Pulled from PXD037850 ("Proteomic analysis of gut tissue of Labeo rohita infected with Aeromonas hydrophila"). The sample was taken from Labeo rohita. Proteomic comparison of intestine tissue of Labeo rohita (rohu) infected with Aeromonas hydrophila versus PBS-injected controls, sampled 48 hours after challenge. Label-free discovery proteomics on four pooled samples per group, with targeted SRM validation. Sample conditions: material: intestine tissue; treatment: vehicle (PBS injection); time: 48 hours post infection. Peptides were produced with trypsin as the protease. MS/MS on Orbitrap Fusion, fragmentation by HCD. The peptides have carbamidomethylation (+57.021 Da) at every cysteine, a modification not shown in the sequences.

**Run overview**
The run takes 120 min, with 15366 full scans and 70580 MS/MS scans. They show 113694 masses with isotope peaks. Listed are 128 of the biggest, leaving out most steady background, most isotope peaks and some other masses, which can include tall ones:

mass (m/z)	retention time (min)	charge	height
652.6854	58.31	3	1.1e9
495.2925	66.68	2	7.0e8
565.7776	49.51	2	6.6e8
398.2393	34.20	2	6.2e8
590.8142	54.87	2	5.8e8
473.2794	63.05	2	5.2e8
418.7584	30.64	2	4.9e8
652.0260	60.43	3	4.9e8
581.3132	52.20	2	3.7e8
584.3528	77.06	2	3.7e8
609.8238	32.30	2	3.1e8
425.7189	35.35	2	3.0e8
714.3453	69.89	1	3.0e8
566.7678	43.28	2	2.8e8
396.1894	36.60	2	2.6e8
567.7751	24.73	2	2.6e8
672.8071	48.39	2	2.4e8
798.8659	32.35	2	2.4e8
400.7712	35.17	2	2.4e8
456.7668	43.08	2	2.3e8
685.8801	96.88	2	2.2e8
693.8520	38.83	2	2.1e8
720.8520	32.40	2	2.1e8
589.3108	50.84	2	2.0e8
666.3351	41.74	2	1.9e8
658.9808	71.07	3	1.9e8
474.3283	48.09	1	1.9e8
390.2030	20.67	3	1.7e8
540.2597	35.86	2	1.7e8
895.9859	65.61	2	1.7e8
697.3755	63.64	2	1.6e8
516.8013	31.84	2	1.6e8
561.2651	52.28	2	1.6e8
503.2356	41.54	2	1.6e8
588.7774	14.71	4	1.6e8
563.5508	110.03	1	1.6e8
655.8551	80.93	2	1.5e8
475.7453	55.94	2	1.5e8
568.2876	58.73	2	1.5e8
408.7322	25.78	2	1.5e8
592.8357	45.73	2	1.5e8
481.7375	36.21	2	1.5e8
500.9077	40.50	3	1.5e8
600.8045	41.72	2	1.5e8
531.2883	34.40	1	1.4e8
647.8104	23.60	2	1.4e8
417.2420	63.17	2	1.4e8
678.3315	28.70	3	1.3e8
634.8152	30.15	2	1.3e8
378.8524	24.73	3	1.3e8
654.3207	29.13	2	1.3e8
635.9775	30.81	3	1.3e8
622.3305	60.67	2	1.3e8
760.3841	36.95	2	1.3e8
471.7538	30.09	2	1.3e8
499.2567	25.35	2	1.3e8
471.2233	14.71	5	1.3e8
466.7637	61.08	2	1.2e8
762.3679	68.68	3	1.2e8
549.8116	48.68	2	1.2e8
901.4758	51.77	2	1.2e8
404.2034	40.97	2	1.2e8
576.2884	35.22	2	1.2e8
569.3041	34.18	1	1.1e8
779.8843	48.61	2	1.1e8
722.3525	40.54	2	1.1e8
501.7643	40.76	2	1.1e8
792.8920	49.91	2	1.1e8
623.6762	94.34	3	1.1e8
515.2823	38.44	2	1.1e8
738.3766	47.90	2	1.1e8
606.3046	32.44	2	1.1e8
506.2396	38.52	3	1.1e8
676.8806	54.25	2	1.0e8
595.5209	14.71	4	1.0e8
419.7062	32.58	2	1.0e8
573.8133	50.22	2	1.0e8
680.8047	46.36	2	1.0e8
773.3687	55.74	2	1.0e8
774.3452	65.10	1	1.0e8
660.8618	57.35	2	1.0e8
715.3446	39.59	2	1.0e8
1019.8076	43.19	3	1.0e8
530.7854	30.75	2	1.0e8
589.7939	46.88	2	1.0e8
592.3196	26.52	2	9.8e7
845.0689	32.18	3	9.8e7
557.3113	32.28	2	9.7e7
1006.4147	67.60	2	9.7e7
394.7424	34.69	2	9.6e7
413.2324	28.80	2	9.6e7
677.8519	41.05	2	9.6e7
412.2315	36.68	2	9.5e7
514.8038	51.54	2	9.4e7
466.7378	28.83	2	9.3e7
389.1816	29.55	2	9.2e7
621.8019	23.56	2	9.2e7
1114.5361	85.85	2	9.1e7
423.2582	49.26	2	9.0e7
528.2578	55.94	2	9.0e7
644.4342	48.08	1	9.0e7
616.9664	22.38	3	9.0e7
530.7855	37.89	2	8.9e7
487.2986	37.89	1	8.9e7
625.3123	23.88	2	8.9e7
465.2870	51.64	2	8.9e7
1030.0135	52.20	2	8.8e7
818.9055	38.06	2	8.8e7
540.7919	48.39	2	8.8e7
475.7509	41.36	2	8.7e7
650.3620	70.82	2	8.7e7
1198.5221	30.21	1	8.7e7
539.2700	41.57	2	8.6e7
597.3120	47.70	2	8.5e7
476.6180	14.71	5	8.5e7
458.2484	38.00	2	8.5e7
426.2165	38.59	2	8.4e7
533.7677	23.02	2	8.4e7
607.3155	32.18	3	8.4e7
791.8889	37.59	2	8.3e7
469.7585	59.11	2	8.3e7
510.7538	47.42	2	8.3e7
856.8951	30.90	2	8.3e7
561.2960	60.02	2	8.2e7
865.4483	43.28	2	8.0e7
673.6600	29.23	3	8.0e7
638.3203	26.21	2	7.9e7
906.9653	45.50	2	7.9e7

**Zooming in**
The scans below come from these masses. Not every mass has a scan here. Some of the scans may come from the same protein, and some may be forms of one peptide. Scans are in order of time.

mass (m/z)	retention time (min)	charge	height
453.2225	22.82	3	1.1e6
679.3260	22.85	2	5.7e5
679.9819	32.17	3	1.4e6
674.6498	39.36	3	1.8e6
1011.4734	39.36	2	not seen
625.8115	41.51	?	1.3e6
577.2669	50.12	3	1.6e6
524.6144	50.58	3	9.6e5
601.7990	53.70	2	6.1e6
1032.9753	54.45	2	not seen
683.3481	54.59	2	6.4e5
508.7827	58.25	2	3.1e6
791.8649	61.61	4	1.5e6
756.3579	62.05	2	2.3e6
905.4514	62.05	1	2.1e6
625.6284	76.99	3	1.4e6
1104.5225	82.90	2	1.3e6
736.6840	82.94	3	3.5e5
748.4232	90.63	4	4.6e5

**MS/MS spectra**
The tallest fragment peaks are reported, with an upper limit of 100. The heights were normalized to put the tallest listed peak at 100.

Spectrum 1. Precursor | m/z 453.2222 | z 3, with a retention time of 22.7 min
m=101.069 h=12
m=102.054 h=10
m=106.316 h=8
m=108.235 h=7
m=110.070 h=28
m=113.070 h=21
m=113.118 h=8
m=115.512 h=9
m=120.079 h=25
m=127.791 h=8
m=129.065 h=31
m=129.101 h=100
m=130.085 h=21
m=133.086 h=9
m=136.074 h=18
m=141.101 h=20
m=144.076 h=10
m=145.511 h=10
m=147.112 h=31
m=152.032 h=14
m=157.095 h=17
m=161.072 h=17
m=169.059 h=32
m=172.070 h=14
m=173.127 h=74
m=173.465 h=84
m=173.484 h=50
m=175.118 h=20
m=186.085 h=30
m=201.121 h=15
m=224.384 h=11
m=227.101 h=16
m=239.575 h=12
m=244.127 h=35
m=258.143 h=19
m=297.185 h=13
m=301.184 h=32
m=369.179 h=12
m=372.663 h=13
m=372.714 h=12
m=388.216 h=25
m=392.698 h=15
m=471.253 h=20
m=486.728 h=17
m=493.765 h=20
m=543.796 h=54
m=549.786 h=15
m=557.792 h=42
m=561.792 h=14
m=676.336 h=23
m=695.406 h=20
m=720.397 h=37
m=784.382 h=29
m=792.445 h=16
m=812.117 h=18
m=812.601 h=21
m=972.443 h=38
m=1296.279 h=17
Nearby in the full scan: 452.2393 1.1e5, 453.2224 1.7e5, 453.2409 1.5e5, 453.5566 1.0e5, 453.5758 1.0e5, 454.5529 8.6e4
Annotation: 147.11 [y1+]; 301.18 [y3+]; 388.22 [y4+]; 784.38 [y8+]; 392.70 [y8++]; 972.44 [y10+]; 486.73 [y10++]; 186.09 [b2+]; 129.10 [y1-H2O+]; 130.09 [y1-NH3+]; 169.06 [b2-NH3+]; 258.14 [int(TVG)]; 101.07 [imm. Q]; 110.07 [imm. H]
Candidate sequences:
* GQTVGMGTTHSPGK - 0.90

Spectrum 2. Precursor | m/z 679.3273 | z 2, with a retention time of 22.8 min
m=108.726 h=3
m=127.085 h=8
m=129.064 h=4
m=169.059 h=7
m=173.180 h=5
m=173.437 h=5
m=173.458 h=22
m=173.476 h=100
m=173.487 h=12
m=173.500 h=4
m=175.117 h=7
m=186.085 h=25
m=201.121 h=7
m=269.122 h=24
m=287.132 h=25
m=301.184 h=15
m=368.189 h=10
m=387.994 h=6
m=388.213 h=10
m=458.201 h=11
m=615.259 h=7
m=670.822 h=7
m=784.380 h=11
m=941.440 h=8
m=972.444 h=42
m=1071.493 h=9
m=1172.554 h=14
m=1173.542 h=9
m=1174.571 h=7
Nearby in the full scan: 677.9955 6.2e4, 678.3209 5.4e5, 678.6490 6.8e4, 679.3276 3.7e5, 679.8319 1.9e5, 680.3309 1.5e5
Same neutral mass as scan 1, in a different charge state and at about the same time. Shared peaks include scan 1's b2+, y3+, y4+, y8+ and y10+.
Annotation: 301.18 [y3+]; 388.21 [y4+]; 784.38 [y8+]; 972.44 [y10+]; 1172.55 [y12+]; 186.09 [b2+]; 287.13 [b3+]; 169.06 [b2-NH3+]; 269.12 [b3-H2O+]; 368.19 [b4-H2O+]; 201.12 [int(TV)]
Candidate sequences:
* GQTVGMGTTHSPGK - 0.90

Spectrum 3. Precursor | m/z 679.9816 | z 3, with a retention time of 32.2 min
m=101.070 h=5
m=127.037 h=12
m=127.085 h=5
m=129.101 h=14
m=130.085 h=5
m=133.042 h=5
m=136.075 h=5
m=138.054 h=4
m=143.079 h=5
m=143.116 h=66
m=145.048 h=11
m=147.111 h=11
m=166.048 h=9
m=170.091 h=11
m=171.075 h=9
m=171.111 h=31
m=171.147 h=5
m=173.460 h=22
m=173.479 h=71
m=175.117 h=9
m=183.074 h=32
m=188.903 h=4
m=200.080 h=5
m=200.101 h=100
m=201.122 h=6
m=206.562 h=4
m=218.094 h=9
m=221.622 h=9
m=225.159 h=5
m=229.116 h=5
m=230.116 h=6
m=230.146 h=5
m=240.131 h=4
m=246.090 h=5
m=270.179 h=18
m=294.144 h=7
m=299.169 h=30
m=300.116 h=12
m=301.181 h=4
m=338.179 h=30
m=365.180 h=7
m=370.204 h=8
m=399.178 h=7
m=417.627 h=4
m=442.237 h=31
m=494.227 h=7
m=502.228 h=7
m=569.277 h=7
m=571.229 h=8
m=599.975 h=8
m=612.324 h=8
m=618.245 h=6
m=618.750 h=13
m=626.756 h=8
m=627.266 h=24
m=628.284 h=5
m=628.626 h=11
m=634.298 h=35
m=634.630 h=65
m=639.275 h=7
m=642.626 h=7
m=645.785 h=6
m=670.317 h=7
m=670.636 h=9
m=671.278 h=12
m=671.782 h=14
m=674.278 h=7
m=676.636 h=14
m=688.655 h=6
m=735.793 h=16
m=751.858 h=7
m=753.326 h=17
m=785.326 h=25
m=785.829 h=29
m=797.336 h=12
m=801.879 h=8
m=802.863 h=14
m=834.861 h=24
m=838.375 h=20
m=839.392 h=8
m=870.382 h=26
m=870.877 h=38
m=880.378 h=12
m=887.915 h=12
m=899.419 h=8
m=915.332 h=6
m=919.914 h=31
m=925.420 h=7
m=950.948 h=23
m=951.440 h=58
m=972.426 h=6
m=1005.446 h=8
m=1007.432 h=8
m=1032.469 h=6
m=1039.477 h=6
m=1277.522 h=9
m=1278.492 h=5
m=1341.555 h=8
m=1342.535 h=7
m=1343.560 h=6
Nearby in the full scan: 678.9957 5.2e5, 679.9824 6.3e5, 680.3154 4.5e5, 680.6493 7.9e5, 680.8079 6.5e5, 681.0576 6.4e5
Annotation: 147.11 [y1+]; 294.14 [y2+]; 365.18 [y3+]; 494.23 [y4+]; 797.34 [y7+]; 399.18 [y7++]; 925.42 [y8+]; 1341.56 [y12+]; 671.28 [y12++]; 735.79 [y13++]; 785.33 [y14++]; 834.86 [y15++]; 870.38 [y16++]; 919.91 [y17++]; 200.10 [b2+]; 299.17 [b3+]; 370.20 [b4+]; 129.10 [y1-H2O+]; 130.09 [y1-NH3+]; 639.28 [y12-CH4SO++]; 753.33 [y14-CH4SO++]; 802.86 [y15-CH4SO++]; 838.38 [y16-CH4SO++]; 887.92 [y17-CH4SO++]; 183.07 [b2-NH3+]; 270.18 [int(VAV)]; 101.07 [imm. Q]; 671.78 [y12++ iso1]; 785.83 [y14++ iso1]; 870.88 [y16++ iso1]
Candidate sequences:
* AQVAVVEGDDEKSSEEAM(ox)K - 0.99

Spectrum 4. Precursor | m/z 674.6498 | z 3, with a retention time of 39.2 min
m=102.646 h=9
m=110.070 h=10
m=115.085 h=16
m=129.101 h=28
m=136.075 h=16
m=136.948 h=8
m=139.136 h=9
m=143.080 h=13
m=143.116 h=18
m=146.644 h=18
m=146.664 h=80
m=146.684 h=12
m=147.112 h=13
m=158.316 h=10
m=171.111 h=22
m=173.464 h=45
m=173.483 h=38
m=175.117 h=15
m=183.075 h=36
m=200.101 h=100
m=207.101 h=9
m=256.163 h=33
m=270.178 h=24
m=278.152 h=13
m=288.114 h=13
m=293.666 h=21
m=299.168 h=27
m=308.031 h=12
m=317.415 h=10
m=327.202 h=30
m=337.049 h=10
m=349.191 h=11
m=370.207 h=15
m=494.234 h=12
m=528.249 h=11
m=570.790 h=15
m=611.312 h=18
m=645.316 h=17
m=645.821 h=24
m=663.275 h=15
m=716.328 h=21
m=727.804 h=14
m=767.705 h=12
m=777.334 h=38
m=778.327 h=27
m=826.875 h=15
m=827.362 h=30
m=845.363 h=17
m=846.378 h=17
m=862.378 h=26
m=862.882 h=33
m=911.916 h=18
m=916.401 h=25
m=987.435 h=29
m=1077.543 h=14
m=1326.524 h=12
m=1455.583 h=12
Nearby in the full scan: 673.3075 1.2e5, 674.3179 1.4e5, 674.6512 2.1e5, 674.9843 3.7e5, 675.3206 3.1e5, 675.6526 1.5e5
Compared with scan 3, the neutral mass is about 16.00 Da lighter. The peaks in common include that scan's b2+, b3+, b4+ and y1+. Shifted by that mass, divided by the ion's charge: that scan's y2+ to 278.15, y3+ to 349.19, y12++ to 663.28, y13++ to 727.80, y14++ to 777.33.
Annotation: 147.11 [y1+]; 278.15 [y2+]; 349.19 [y3+]; 663.28 [y12++]; 727.80 [y13++]; 777.33 [y14++]; 826.88 [y15++]; 862.38 [y16++]; 911.92 [y17++]; 200.10 [b2+]; 299.17 [b3+]; 370.21 [b4+]; 129.10 [y1-H2O+]; 183.08 [b2-NH3+]; 270.18 [int(VAV)]; 862.88 [y16++ iso1]
Candidate sequences:
* AQVAVVEGDDEKSSEEAMK - 0.99

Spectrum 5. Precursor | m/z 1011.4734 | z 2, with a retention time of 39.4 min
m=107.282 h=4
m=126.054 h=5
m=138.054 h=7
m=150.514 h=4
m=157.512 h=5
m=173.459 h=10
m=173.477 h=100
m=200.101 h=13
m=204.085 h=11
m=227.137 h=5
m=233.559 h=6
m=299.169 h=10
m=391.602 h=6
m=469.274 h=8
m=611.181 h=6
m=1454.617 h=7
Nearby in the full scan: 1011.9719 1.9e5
Annotation: 1454.62 [y13+]; 200.10 [b2+]; 299.17 [b3+]; 469.27 [b5+]
Candidate sequences:
* AQVAVVEGDDEKSSEEAMK - 0.60

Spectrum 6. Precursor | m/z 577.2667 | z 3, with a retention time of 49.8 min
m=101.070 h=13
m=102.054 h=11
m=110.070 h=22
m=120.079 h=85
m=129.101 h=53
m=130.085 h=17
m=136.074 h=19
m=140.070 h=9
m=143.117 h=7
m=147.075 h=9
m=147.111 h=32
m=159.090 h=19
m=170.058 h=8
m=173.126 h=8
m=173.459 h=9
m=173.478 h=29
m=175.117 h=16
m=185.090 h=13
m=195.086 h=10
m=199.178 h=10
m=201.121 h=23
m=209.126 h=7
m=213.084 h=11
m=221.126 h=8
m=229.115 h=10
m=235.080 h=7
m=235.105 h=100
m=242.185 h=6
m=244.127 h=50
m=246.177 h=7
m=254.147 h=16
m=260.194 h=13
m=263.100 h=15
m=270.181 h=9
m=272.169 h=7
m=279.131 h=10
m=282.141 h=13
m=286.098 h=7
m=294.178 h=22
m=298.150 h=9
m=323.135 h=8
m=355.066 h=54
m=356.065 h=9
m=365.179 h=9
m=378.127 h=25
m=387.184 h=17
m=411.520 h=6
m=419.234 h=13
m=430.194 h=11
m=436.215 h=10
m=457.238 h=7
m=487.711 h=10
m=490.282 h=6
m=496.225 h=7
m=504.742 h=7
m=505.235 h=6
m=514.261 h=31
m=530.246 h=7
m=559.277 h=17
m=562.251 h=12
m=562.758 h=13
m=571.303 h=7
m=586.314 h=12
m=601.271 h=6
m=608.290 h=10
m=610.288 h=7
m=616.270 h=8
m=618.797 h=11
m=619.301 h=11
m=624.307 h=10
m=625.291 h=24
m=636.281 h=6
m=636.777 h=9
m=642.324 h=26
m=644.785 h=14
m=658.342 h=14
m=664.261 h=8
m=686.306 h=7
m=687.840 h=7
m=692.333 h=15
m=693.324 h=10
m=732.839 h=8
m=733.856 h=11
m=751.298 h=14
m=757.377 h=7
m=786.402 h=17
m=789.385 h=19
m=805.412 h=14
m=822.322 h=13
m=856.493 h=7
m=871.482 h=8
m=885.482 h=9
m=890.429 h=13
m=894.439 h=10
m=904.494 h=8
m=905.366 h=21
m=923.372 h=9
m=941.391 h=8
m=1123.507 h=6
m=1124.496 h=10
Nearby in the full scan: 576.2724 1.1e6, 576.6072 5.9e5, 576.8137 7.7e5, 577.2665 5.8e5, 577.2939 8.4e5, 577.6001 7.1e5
Annotation: 147.11 [y1+]; 294.18 [y2+]; 457.24 [y3+]; 514.26 [y4+]; 642.32 [y5+]; 789.39 [y6+]; 890.43 [y7+]; 686.31 [y12++]; 941.39 [b9+]; 129.10 [y1-H2O+]; 130.09 [y1-NH3+]; 625.29 [y5-NH3+]; 213.08 [b2-H2O+]; 664.26 [b6-H2O+]; 751.30 [b7-H2O+]; 822.32 [b8-H2O+]; 923.37 [b9-H2O+]; 102.05 [a1+]; 101.07 [imm. Q]; 110.07 [imm. H]; 120.08 [imm. F]; 136.07 [imm. Y]
Candidate sequences:
* ETQGHESATFQGYFK - 0.99

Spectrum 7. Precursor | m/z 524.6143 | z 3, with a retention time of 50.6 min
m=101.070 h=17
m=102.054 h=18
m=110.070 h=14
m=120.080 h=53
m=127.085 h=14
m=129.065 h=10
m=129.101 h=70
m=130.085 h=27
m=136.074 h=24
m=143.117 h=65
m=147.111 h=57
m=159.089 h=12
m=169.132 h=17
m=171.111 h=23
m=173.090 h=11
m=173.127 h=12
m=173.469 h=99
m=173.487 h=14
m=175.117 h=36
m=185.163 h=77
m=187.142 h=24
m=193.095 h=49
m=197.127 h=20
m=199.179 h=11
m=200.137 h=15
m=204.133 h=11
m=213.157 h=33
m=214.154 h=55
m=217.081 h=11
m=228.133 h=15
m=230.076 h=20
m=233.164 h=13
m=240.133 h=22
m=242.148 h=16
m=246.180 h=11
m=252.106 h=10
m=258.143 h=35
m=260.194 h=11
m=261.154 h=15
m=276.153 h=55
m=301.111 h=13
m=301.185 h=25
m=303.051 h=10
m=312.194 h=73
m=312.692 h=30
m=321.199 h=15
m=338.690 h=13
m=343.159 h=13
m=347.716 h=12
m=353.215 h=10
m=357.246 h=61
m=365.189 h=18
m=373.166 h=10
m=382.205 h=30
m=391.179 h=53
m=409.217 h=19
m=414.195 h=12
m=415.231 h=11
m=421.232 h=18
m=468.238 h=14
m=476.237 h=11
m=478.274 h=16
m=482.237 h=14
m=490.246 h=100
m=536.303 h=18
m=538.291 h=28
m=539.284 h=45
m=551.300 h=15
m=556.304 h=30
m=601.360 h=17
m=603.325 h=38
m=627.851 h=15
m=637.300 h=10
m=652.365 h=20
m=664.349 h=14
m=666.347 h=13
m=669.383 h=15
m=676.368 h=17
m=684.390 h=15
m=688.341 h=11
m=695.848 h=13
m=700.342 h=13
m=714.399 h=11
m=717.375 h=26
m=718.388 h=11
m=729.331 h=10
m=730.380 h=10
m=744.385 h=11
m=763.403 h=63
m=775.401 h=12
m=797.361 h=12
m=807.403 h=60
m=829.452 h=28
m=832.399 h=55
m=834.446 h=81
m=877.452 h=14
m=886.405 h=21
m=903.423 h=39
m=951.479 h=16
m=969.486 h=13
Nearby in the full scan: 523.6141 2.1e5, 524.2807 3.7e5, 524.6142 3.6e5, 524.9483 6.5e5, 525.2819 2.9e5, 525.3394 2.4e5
Annotation: 147.11 [y1+]; 276.15 [y2+]; 391.18 [y3+]; 490.25 [y4+]; 603.33 [y5+]; 717.38 [y6+]; 832.40 [y7+]; 242.15 [b2+]; 556.30 [b5+]; 669.38 [b6+]; 969.49 [b9+]; 129.10 [y1-H2O+]; 130.09 [y1-NH3+]; 258.14 [y2-H2O+]; 373.17 [y3-H2O+]; 700.34 [y6-NH3+]; 886.41 [y8-NH3+]; 353.22 [b3-NH3+]; 468.24 [b4-NH3+]; 538.29 [b5-H2O+]; 652.37 [b6-NH3+]; 951.48 [b9-H2O+]; 101.07 [a1+]; 214.15 [a2+]; 301.11 [int(ADN)]; 343.16 [int(DNI)]; 414.20 [int(IADN)]; 102.05 [imm. E]
Candidate sequences:
* QIKDAIADNIVDEK - 0.99

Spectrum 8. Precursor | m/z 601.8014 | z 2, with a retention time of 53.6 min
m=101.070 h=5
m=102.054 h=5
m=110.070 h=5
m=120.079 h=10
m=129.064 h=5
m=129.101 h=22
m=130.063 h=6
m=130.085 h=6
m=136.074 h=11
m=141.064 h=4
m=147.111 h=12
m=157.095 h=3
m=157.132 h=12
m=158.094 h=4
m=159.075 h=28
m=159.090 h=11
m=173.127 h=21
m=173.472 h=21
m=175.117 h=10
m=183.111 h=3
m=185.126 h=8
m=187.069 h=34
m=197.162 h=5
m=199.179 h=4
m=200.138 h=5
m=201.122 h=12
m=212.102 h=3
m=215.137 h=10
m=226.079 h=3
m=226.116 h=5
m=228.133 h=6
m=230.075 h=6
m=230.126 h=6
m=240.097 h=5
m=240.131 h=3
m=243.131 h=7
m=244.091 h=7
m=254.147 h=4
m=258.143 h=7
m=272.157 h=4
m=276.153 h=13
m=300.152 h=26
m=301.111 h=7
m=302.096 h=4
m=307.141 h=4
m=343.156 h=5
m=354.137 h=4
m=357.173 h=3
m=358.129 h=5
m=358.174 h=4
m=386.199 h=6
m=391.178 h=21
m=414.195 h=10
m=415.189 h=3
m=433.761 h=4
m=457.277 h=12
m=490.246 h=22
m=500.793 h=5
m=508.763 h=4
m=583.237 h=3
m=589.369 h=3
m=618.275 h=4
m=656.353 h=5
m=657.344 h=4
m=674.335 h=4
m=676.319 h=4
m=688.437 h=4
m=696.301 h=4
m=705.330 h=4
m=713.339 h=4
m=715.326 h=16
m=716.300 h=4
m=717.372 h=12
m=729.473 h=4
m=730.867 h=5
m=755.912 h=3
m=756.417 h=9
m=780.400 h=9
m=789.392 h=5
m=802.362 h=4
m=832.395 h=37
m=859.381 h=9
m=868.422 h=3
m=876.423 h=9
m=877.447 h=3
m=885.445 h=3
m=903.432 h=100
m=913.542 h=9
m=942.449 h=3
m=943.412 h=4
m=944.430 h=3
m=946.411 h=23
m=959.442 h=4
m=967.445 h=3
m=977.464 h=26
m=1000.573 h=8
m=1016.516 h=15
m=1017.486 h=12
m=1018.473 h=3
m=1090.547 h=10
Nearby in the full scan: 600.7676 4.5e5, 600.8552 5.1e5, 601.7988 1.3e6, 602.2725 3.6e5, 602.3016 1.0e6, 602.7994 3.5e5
Against scan 7, the neutral mass is about 369.23 Da lighter. Recurring here: that scan's y1+, y2+, y3+, y4+, y6+ and y7+. Moved by the same mass: scan 7's b5+ to 187.07 (b2+ here), b6+ to 300.15 (b3+ here).
Annotation: 147.11 [y1+]; 276.15 [y2+]; 391.18 [y3+]; 490.25 [y4+]; 717.37 [y6+]; 832.40 [y7+]; 903.43 [y8+]; 1016.52 [y9+]; 508.76 [y9++]; 187.07 [b2+]; 300.15 [b3+]; 713.34 [b7+]; 129.10 [y1-H2O+]; 130.09 [y1-NH3+]; 258.14 [y2-H2O+]; 159.08 [a2+]; 272.16 [a3+]; 301.11 [int(ADN)]; 343.16 [int(DNI)]; 414.20 [int(IADN)]; 102.05 [imm. E]
Candidate sequences:
* DAIADNIVDEK - 0.99

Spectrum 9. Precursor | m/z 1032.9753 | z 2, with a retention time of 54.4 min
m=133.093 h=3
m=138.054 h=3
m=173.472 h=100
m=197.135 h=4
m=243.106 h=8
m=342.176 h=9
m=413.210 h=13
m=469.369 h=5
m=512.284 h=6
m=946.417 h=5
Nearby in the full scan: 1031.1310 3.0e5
Annotation: 243.11 [b2+]; 342.18 [b3+]; 413.21 [b4+]; 512.28 [b5+]
Candidate sequences:
* (carb)-AQVAVVEGDDEKSSEEAMK - 0.40

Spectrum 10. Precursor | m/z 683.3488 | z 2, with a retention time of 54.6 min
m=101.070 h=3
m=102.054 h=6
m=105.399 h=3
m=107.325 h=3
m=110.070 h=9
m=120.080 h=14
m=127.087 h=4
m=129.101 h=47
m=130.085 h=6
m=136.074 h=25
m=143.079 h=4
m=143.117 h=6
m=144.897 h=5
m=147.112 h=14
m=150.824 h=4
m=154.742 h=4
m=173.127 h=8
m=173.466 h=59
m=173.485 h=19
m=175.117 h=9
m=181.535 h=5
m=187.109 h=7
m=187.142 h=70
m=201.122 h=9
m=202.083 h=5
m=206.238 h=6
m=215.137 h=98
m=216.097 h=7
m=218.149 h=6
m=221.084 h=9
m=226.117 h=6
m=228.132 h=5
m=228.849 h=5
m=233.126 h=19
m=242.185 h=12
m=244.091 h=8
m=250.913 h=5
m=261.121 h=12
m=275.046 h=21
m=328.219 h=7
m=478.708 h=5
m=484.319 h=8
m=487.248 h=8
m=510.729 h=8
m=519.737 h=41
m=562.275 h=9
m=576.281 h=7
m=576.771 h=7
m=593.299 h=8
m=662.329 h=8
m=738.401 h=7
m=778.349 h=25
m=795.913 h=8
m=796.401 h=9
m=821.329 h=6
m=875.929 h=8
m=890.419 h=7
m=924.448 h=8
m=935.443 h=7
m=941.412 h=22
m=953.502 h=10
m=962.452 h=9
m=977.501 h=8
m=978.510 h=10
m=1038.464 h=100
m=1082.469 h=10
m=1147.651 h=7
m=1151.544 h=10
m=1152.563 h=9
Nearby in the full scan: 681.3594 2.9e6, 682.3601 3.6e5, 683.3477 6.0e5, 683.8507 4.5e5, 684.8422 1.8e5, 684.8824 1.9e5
Annotation: 147.11 [y1+]; 218.15 [y2+]; 562.28 [y5+]; 778.35 [y7+]; 941.41 [y8+]; 1038.46 [y9+]; 519.74 [y9++]; 1151.54 [y10+]; 576.28 [y10++]; 215.14 [b2+]; 328.22 [b3+]; 129.10 [y1-H2O+]; 130.09 [y1-NH3+]; 201.12 [y2-NH3+]; 510.73 [y9-H2O++]; 187.14 [a2+]; 216.10 [int(TN)]; 233.13 [int(PY-CO)]; 244.09 [int(NE)]; 261.12 [int(PY)]; 102.05 [imm. E]; 136.07 [imm. Y]
Candidate sequences:
* TLLPYTDTNEAK - 0.99

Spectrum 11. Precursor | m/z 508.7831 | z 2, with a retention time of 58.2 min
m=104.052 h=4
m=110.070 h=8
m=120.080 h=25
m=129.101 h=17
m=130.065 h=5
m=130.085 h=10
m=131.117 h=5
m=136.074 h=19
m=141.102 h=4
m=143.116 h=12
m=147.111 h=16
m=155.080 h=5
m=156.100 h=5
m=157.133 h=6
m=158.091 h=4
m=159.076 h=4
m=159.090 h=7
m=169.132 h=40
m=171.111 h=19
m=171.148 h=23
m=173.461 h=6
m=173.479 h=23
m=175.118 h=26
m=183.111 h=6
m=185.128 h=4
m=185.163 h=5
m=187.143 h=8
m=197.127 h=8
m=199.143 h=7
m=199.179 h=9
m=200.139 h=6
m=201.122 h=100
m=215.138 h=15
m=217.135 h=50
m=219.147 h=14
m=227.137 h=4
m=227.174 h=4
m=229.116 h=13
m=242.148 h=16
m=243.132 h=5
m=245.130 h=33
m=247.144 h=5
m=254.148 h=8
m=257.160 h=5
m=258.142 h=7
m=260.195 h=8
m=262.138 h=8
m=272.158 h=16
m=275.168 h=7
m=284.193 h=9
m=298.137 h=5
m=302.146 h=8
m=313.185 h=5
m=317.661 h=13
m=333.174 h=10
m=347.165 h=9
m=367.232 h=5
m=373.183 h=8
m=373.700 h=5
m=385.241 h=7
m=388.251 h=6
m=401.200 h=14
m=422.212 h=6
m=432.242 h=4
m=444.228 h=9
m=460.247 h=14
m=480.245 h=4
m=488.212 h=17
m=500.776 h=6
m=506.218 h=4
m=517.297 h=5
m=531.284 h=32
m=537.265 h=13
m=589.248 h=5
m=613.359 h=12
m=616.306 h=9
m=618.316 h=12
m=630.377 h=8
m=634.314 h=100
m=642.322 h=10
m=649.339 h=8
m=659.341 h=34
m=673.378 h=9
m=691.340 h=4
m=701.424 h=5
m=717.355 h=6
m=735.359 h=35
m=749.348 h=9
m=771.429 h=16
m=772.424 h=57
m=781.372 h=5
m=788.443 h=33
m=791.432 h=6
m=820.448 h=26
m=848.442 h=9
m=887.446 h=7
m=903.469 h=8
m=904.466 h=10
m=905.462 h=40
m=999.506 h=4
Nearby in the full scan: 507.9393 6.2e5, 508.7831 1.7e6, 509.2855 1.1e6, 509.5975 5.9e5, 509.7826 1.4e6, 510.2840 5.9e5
Annotation: 175.12 [y1+]; 347.17 [y3+]; 460.25 [y4+]; 531.28 [y5+]; 659.34 [y6+]; 772.42 [y7+]; 903.47 [y8+]; 245.13 [b2+]; 158.09 [y1-NH3+]; 217.14 [a2+]; 242.15 [int(ALG)]; 313.19 [int(IQA)]; 104.05 [imm. M]
Candidate sequences:
* LMIQALGDR - 0.99
Another precursor seems to contribute: LGLTPGFADK, charge 2, m/z 509.78; its peaks: 147.11 [y1+]; 171.11 [b2+]; 262.14 [y2+]; 284.19 [b3+]; 333.17 [y3+]; 385.24 [b4+]; 480.25 [y4+]; 537.27 [y5+]; 634.31 [y6+]; 735.36 [y7+]; 848.44 [y8+]; 905.46 [y9+]

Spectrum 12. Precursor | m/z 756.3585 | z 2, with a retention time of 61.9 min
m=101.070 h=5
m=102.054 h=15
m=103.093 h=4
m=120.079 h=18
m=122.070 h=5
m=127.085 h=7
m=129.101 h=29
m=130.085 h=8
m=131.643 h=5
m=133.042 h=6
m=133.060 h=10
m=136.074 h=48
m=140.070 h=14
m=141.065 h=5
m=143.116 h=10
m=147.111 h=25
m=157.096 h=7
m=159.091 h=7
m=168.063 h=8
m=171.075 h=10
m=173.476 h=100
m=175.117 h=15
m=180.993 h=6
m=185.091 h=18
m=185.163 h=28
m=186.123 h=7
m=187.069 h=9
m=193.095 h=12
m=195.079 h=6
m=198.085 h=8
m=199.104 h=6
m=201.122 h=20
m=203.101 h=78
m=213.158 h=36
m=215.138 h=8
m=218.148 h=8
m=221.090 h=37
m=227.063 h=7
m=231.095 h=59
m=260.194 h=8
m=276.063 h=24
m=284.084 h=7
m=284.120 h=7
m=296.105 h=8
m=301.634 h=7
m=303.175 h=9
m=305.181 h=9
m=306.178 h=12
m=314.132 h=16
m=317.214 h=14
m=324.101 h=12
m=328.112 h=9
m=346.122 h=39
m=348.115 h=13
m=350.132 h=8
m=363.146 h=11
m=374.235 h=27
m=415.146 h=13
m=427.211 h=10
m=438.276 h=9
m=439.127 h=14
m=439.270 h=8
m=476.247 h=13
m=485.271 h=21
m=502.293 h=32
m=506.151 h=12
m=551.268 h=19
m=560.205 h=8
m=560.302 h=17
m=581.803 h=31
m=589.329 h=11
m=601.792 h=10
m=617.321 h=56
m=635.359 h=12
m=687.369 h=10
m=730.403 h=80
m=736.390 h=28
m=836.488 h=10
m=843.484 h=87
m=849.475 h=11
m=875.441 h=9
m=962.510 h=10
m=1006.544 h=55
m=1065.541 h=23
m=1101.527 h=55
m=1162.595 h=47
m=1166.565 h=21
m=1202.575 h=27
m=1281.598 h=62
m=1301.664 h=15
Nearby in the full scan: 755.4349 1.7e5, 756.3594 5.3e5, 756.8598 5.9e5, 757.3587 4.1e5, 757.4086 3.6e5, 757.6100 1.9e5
Annotation: 147.11 [y1+]; 260.19 [y2+]; 317.21 [y3+]; 374.24 [y4+]; 502.29 [y5+]; 617.32 [y6+]; 730.40 [y7+]; 843.48 [y8+]; 1006.54 [y9+]; 1166.57 [y10+]; 1281.60 [y11+]; 231.10 [b2+]; 346.12 [b3+]; 506.15 [b4+]; 129.10 [y1-H2O+]; 130.09 [y1-NH3+]; 485.27 [y5-NH3+]; 328.11 [b3-H2O+]; 203.10 [a2+]; 276.06 [int(DC)]; 101.07 [imm. Q]; 102.05 [imm. E]; 133.04 [imm. C(cam)]; 136.07 [imm. Y]
Candidate sequences:
* TEDCYLLDQGGIK - 0.99

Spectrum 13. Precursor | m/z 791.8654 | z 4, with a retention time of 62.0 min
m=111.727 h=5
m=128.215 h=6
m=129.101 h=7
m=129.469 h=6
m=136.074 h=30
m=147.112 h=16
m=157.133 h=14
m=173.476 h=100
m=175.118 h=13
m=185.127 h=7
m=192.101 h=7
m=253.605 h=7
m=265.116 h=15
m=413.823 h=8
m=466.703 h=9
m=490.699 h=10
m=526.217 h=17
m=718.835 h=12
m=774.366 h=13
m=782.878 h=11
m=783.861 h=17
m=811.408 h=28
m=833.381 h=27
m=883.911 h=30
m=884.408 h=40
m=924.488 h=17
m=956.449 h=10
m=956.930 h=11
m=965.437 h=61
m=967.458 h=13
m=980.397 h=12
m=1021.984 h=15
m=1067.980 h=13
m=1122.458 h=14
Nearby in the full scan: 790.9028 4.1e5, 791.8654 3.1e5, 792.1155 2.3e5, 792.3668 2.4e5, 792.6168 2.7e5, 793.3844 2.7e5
Annotation: 175.12 [y1+]; 811.41 [y8+]; 924.49 [y9+]; 718.84 [y13++]; 782.88 [y14++]; 833.38 [y15++]; 883.91 [y16++]; 965.44 [y17++]; 1021.98 [y18++]; 967.46 [y27+++]; 265.12 [b2+]; 980.40 [b9+]; 1122.46 [b11+]; 774.37 [y14-NH3++]; 956.45 [y17-H2O++]; 956.93 [y17-NH3++]; 157.13 [int(AI-CO)]; 185.13 [int(AI)]; 136.07 [imm. Y]; 884.41 [y16++ iso1]
Candidate sequences:
* YTSQDEQGAAAIYTTQMDEHLGGSAVQHR - 0.90

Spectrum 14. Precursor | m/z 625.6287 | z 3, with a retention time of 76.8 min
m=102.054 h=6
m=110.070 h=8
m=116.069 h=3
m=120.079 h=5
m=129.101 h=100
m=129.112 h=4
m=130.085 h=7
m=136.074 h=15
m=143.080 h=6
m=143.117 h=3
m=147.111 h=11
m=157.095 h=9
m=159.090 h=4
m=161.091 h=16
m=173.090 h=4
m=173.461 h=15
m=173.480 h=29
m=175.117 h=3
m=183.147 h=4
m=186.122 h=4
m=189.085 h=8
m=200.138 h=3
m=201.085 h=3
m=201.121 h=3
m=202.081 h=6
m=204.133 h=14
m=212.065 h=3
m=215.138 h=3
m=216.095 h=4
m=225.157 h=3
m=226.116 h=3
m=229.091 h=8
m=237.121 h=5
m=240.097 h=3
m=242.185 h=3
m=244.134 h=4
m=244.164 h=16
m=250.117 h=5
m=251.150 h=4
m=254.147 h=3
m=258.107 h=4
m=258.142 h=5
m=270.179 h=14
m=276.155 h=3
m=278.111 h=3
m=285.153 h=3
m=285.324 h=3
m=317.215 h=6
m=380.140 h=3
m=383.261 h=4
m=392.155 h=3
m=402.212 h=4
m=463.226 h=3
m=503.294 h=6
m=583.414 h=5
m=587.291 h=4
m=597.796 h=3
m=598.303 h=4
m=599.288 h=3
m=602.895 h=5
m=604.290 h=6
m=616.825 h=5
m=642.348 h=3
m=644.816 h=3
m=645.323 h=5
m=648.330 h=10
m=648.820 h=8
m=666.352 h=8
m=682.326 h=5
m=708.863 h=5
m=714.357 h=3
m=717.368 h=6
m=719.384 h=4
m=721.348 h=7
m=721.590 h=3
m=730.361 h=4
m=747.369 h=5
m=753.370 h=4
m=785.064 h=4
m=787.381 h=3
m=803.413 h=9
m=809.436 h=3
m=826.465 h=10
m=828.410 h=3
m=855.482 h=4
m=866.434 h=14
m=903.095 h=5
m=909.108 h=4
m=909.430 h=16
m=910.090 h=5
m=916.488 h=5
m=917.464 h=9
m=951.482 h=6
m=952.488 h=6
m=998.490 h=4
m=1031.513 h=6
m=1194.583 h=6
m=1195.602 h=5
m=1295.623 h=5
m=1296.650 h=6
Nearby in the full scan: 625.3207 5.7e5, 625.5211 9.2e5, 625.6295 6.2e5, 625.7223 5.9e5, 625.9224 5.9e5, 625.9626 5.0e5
Annotation: 147.11 [y1+]; 204.13 [y2+]; 317.22 [y3+]; 503.29 [y4+]; 666.35 [y5+]; 803.41 [y6+]; 402.21 [y6++]; 916.49 [y7+]; 1031.51 [y8+]; 1194.58 [y9+]; 597.80 [y9++]; 1295.62 [y10+]; 189.09 [b2+]; 129.10 [y1-H2O+]; 130.09 [y1-NH3+]; 186.12 [y2-H2O+]; 721.35 [y11-NH3++]; 161.09 [a2+]; 380.14 [int(TYD)]; 392.16 [int(NNY)]; 110.07 [imm. H]; 136.07 [imm. Y]; 159.09 [imm. W]; 598.30 [y9++ iso1]
Candidate sequences:
* TSNNYTYDIHYWLGK - 0.99

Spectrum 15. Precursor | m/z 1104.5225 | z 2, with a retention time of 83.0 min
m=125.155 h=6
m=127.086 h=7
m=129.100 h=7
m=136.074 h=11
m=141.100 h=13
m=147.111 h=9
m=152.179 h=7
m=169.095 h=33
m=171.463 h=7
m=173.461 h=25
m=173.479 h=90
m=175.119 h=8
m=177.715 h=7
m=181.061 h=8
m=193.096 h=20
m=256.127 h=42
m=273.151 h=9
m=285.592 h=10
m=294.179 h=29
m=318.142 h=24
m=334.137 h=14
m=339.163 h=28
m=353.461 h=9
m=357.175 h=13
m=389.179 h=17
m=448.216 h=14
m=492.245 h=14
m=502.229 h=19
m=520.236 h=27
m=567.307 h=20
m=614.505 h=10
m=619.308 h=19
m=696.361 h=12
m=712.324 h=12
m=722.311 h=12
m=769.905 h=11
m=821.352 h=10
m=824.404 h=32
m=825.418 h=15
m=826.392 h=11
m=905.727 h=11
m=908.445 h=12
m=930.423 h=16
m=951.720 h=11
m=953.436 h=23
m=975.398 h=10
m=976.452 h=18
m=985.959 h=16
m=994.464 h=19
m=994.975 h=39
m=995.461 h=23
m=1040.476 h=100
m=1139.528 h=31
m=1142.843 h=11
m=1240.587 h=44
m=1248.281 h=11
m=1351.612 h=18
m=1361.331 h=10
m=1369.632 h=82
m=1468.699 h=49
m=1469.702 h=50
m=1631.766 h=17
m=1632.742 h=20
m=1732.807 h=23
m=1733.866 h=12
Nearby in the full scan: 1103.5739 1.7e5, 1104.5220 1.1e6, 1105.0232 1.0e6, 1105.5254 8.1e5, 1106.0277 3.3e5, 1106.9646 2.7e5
Annotation: 147.11 [y1+]; 294.18 [y2+]; 567.31 [y5+]; 824.40 [y8+]; 953.44 [y9+]; 1040.48 [y10+]; 1240.59 [y12+]; 1369.63 [y13+]; 1468.70 [y14+]; 1631.77 [y15+]; 1732.81 [y16+]; 994.46 [y19++]; 318.14 [b3+]; 389.18 [b4+]; 129.10 [y1-H2O+]; 1351.61 [y13-H2O+]; 985.96 [y19-NH3++]; 722.31 [b7-H2O+]; 193.10 [a2+]; 141.10 [int(PA-CO)]; 169.10 [int(PA)]; 256.13 [int(PAS)]; 357.18 [int(PAST)]; 520.24 [int(PASTY)]; 136.07 [imm. Y]; 1469.70 [y14+ iso1]
Candidate sequences:
* GYPASTYVETVSEGAESSVFK - 0.99

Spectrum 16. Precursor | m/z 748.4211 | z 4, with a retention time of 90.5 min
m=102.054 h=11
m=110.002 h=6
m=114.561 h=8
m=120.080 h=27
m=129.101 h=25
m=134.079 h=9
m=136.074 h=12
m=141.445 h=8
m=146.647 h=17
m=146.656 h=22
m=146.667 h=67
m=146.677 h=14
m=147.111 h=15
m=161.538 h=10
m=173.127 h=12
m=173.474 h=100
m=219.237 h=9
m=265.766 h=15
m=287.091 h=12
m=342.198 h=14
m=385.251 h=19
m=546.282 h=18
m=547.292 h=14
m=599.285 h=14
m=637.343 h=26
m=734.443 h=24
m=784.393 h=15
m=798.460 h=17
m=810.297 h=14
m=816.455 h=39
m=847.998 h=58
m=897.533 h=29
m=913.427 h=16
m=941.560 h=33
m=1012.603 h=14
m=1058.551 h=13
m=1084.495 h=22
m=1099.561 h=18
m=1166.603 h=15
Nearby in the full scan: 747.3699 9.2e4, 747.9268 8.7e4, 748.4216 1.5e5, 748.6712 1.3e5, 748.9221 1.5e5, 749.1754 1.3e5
Annotation: 147.11 [y1+]; 941.56 [y8+]; 734.44 [y13++]; 798.46 [y14++]; 848.00 [y15++]; 897.53 [y16++]; 784.39 [b7+]; 913.43 [b8+]; 1084.50 [b10+]; 599.29 [b11++]; 129.10 [y1-H2O+]; 102.05 [imm. E]; 120.08 [imm. F]
Candidate sequences:
* LFHISDAEGNLVVQEVAVKPLTQELLK - 0.90

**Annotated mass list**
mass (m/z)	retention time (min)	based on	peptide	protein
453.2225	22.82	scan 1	GQTVGMGTTHSPGK	Villin-1 (A0A498N8P2)
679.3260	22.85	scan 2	GQTVGMGTTHSPGK	Villin-1 (A0A498N8P2)
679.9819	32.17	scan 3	AQVAVVEGDDEKSSEEAM(ox)K	Villin-1 (A0A498N8P2)
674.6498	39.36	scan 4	AQVAVVEGDDEKSSEEAMK	Villin-1 (A0A498N8P2)
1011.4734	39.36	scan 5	AQVAVVEGDDEKSSEEAMK (uncertain)	Villin-1 (A0A498N8P2), if the peptide is right
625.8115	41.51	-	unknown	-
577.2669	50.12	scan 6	ETQGHESATFQGYFK	Villin-1 (A0A498N8P2)
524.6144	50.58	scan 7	QIKDAIADNIVDEK	Villin-1 (A0A498N8P2)
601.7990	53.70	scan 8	DAIADNIVDEK	Villin-1 (A0A498N8P2)
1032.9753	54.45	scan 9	(carb)-AQVAVVEGDDEKSSEEAMK (only a guess)	Villin-1 (A0A498N8P2), if the peptide is right
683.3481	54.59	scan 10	TLLPYTDTNEAK	Villin-1 (A0A498N8P2)
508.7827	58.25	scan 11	LMIQALGDR	Villin-1 (A0A498N8P2)
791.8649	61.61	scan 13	YTSQDEQGAAAIYTTQMDEHLGGSAVQHR	Villin-1 (A0A498N8P2)
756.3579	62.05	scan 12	TEDCYLLDQGGIK	Villin-1 (A0A498N8P2)
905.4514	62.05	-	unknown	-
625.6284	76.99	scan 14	TSNNYTYDIHYWLGK	Villin-1 (A0A498N8P2)
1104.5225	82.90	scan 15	GYPASTYVETVSEGAESSVFK	Villin-1 (A0A498N8P2)
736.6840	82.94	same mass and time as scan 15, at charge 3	GYPASTYVETVSEGAESSVFK	Villin-1 (A0A498N8P2)
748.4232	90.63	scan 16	LFHISDAEGNLVVQEVAVKPLTQELLK	Villin-1 (A0A498N8P2)

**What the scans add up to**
- Scans 1, 2, 3, 4, 6, 7, 8, 10, 11, 12, 13, 14, 15 and 16: 12 peptides of Villin-1 (ROHU_036546, A0A498N8P2). These scans cover residues 100-111, 696-754, 848-875, 877-890, 897-936, 965-985 and 995-1008 of its 1477 residues. Scans 5 and 9 may belong here too.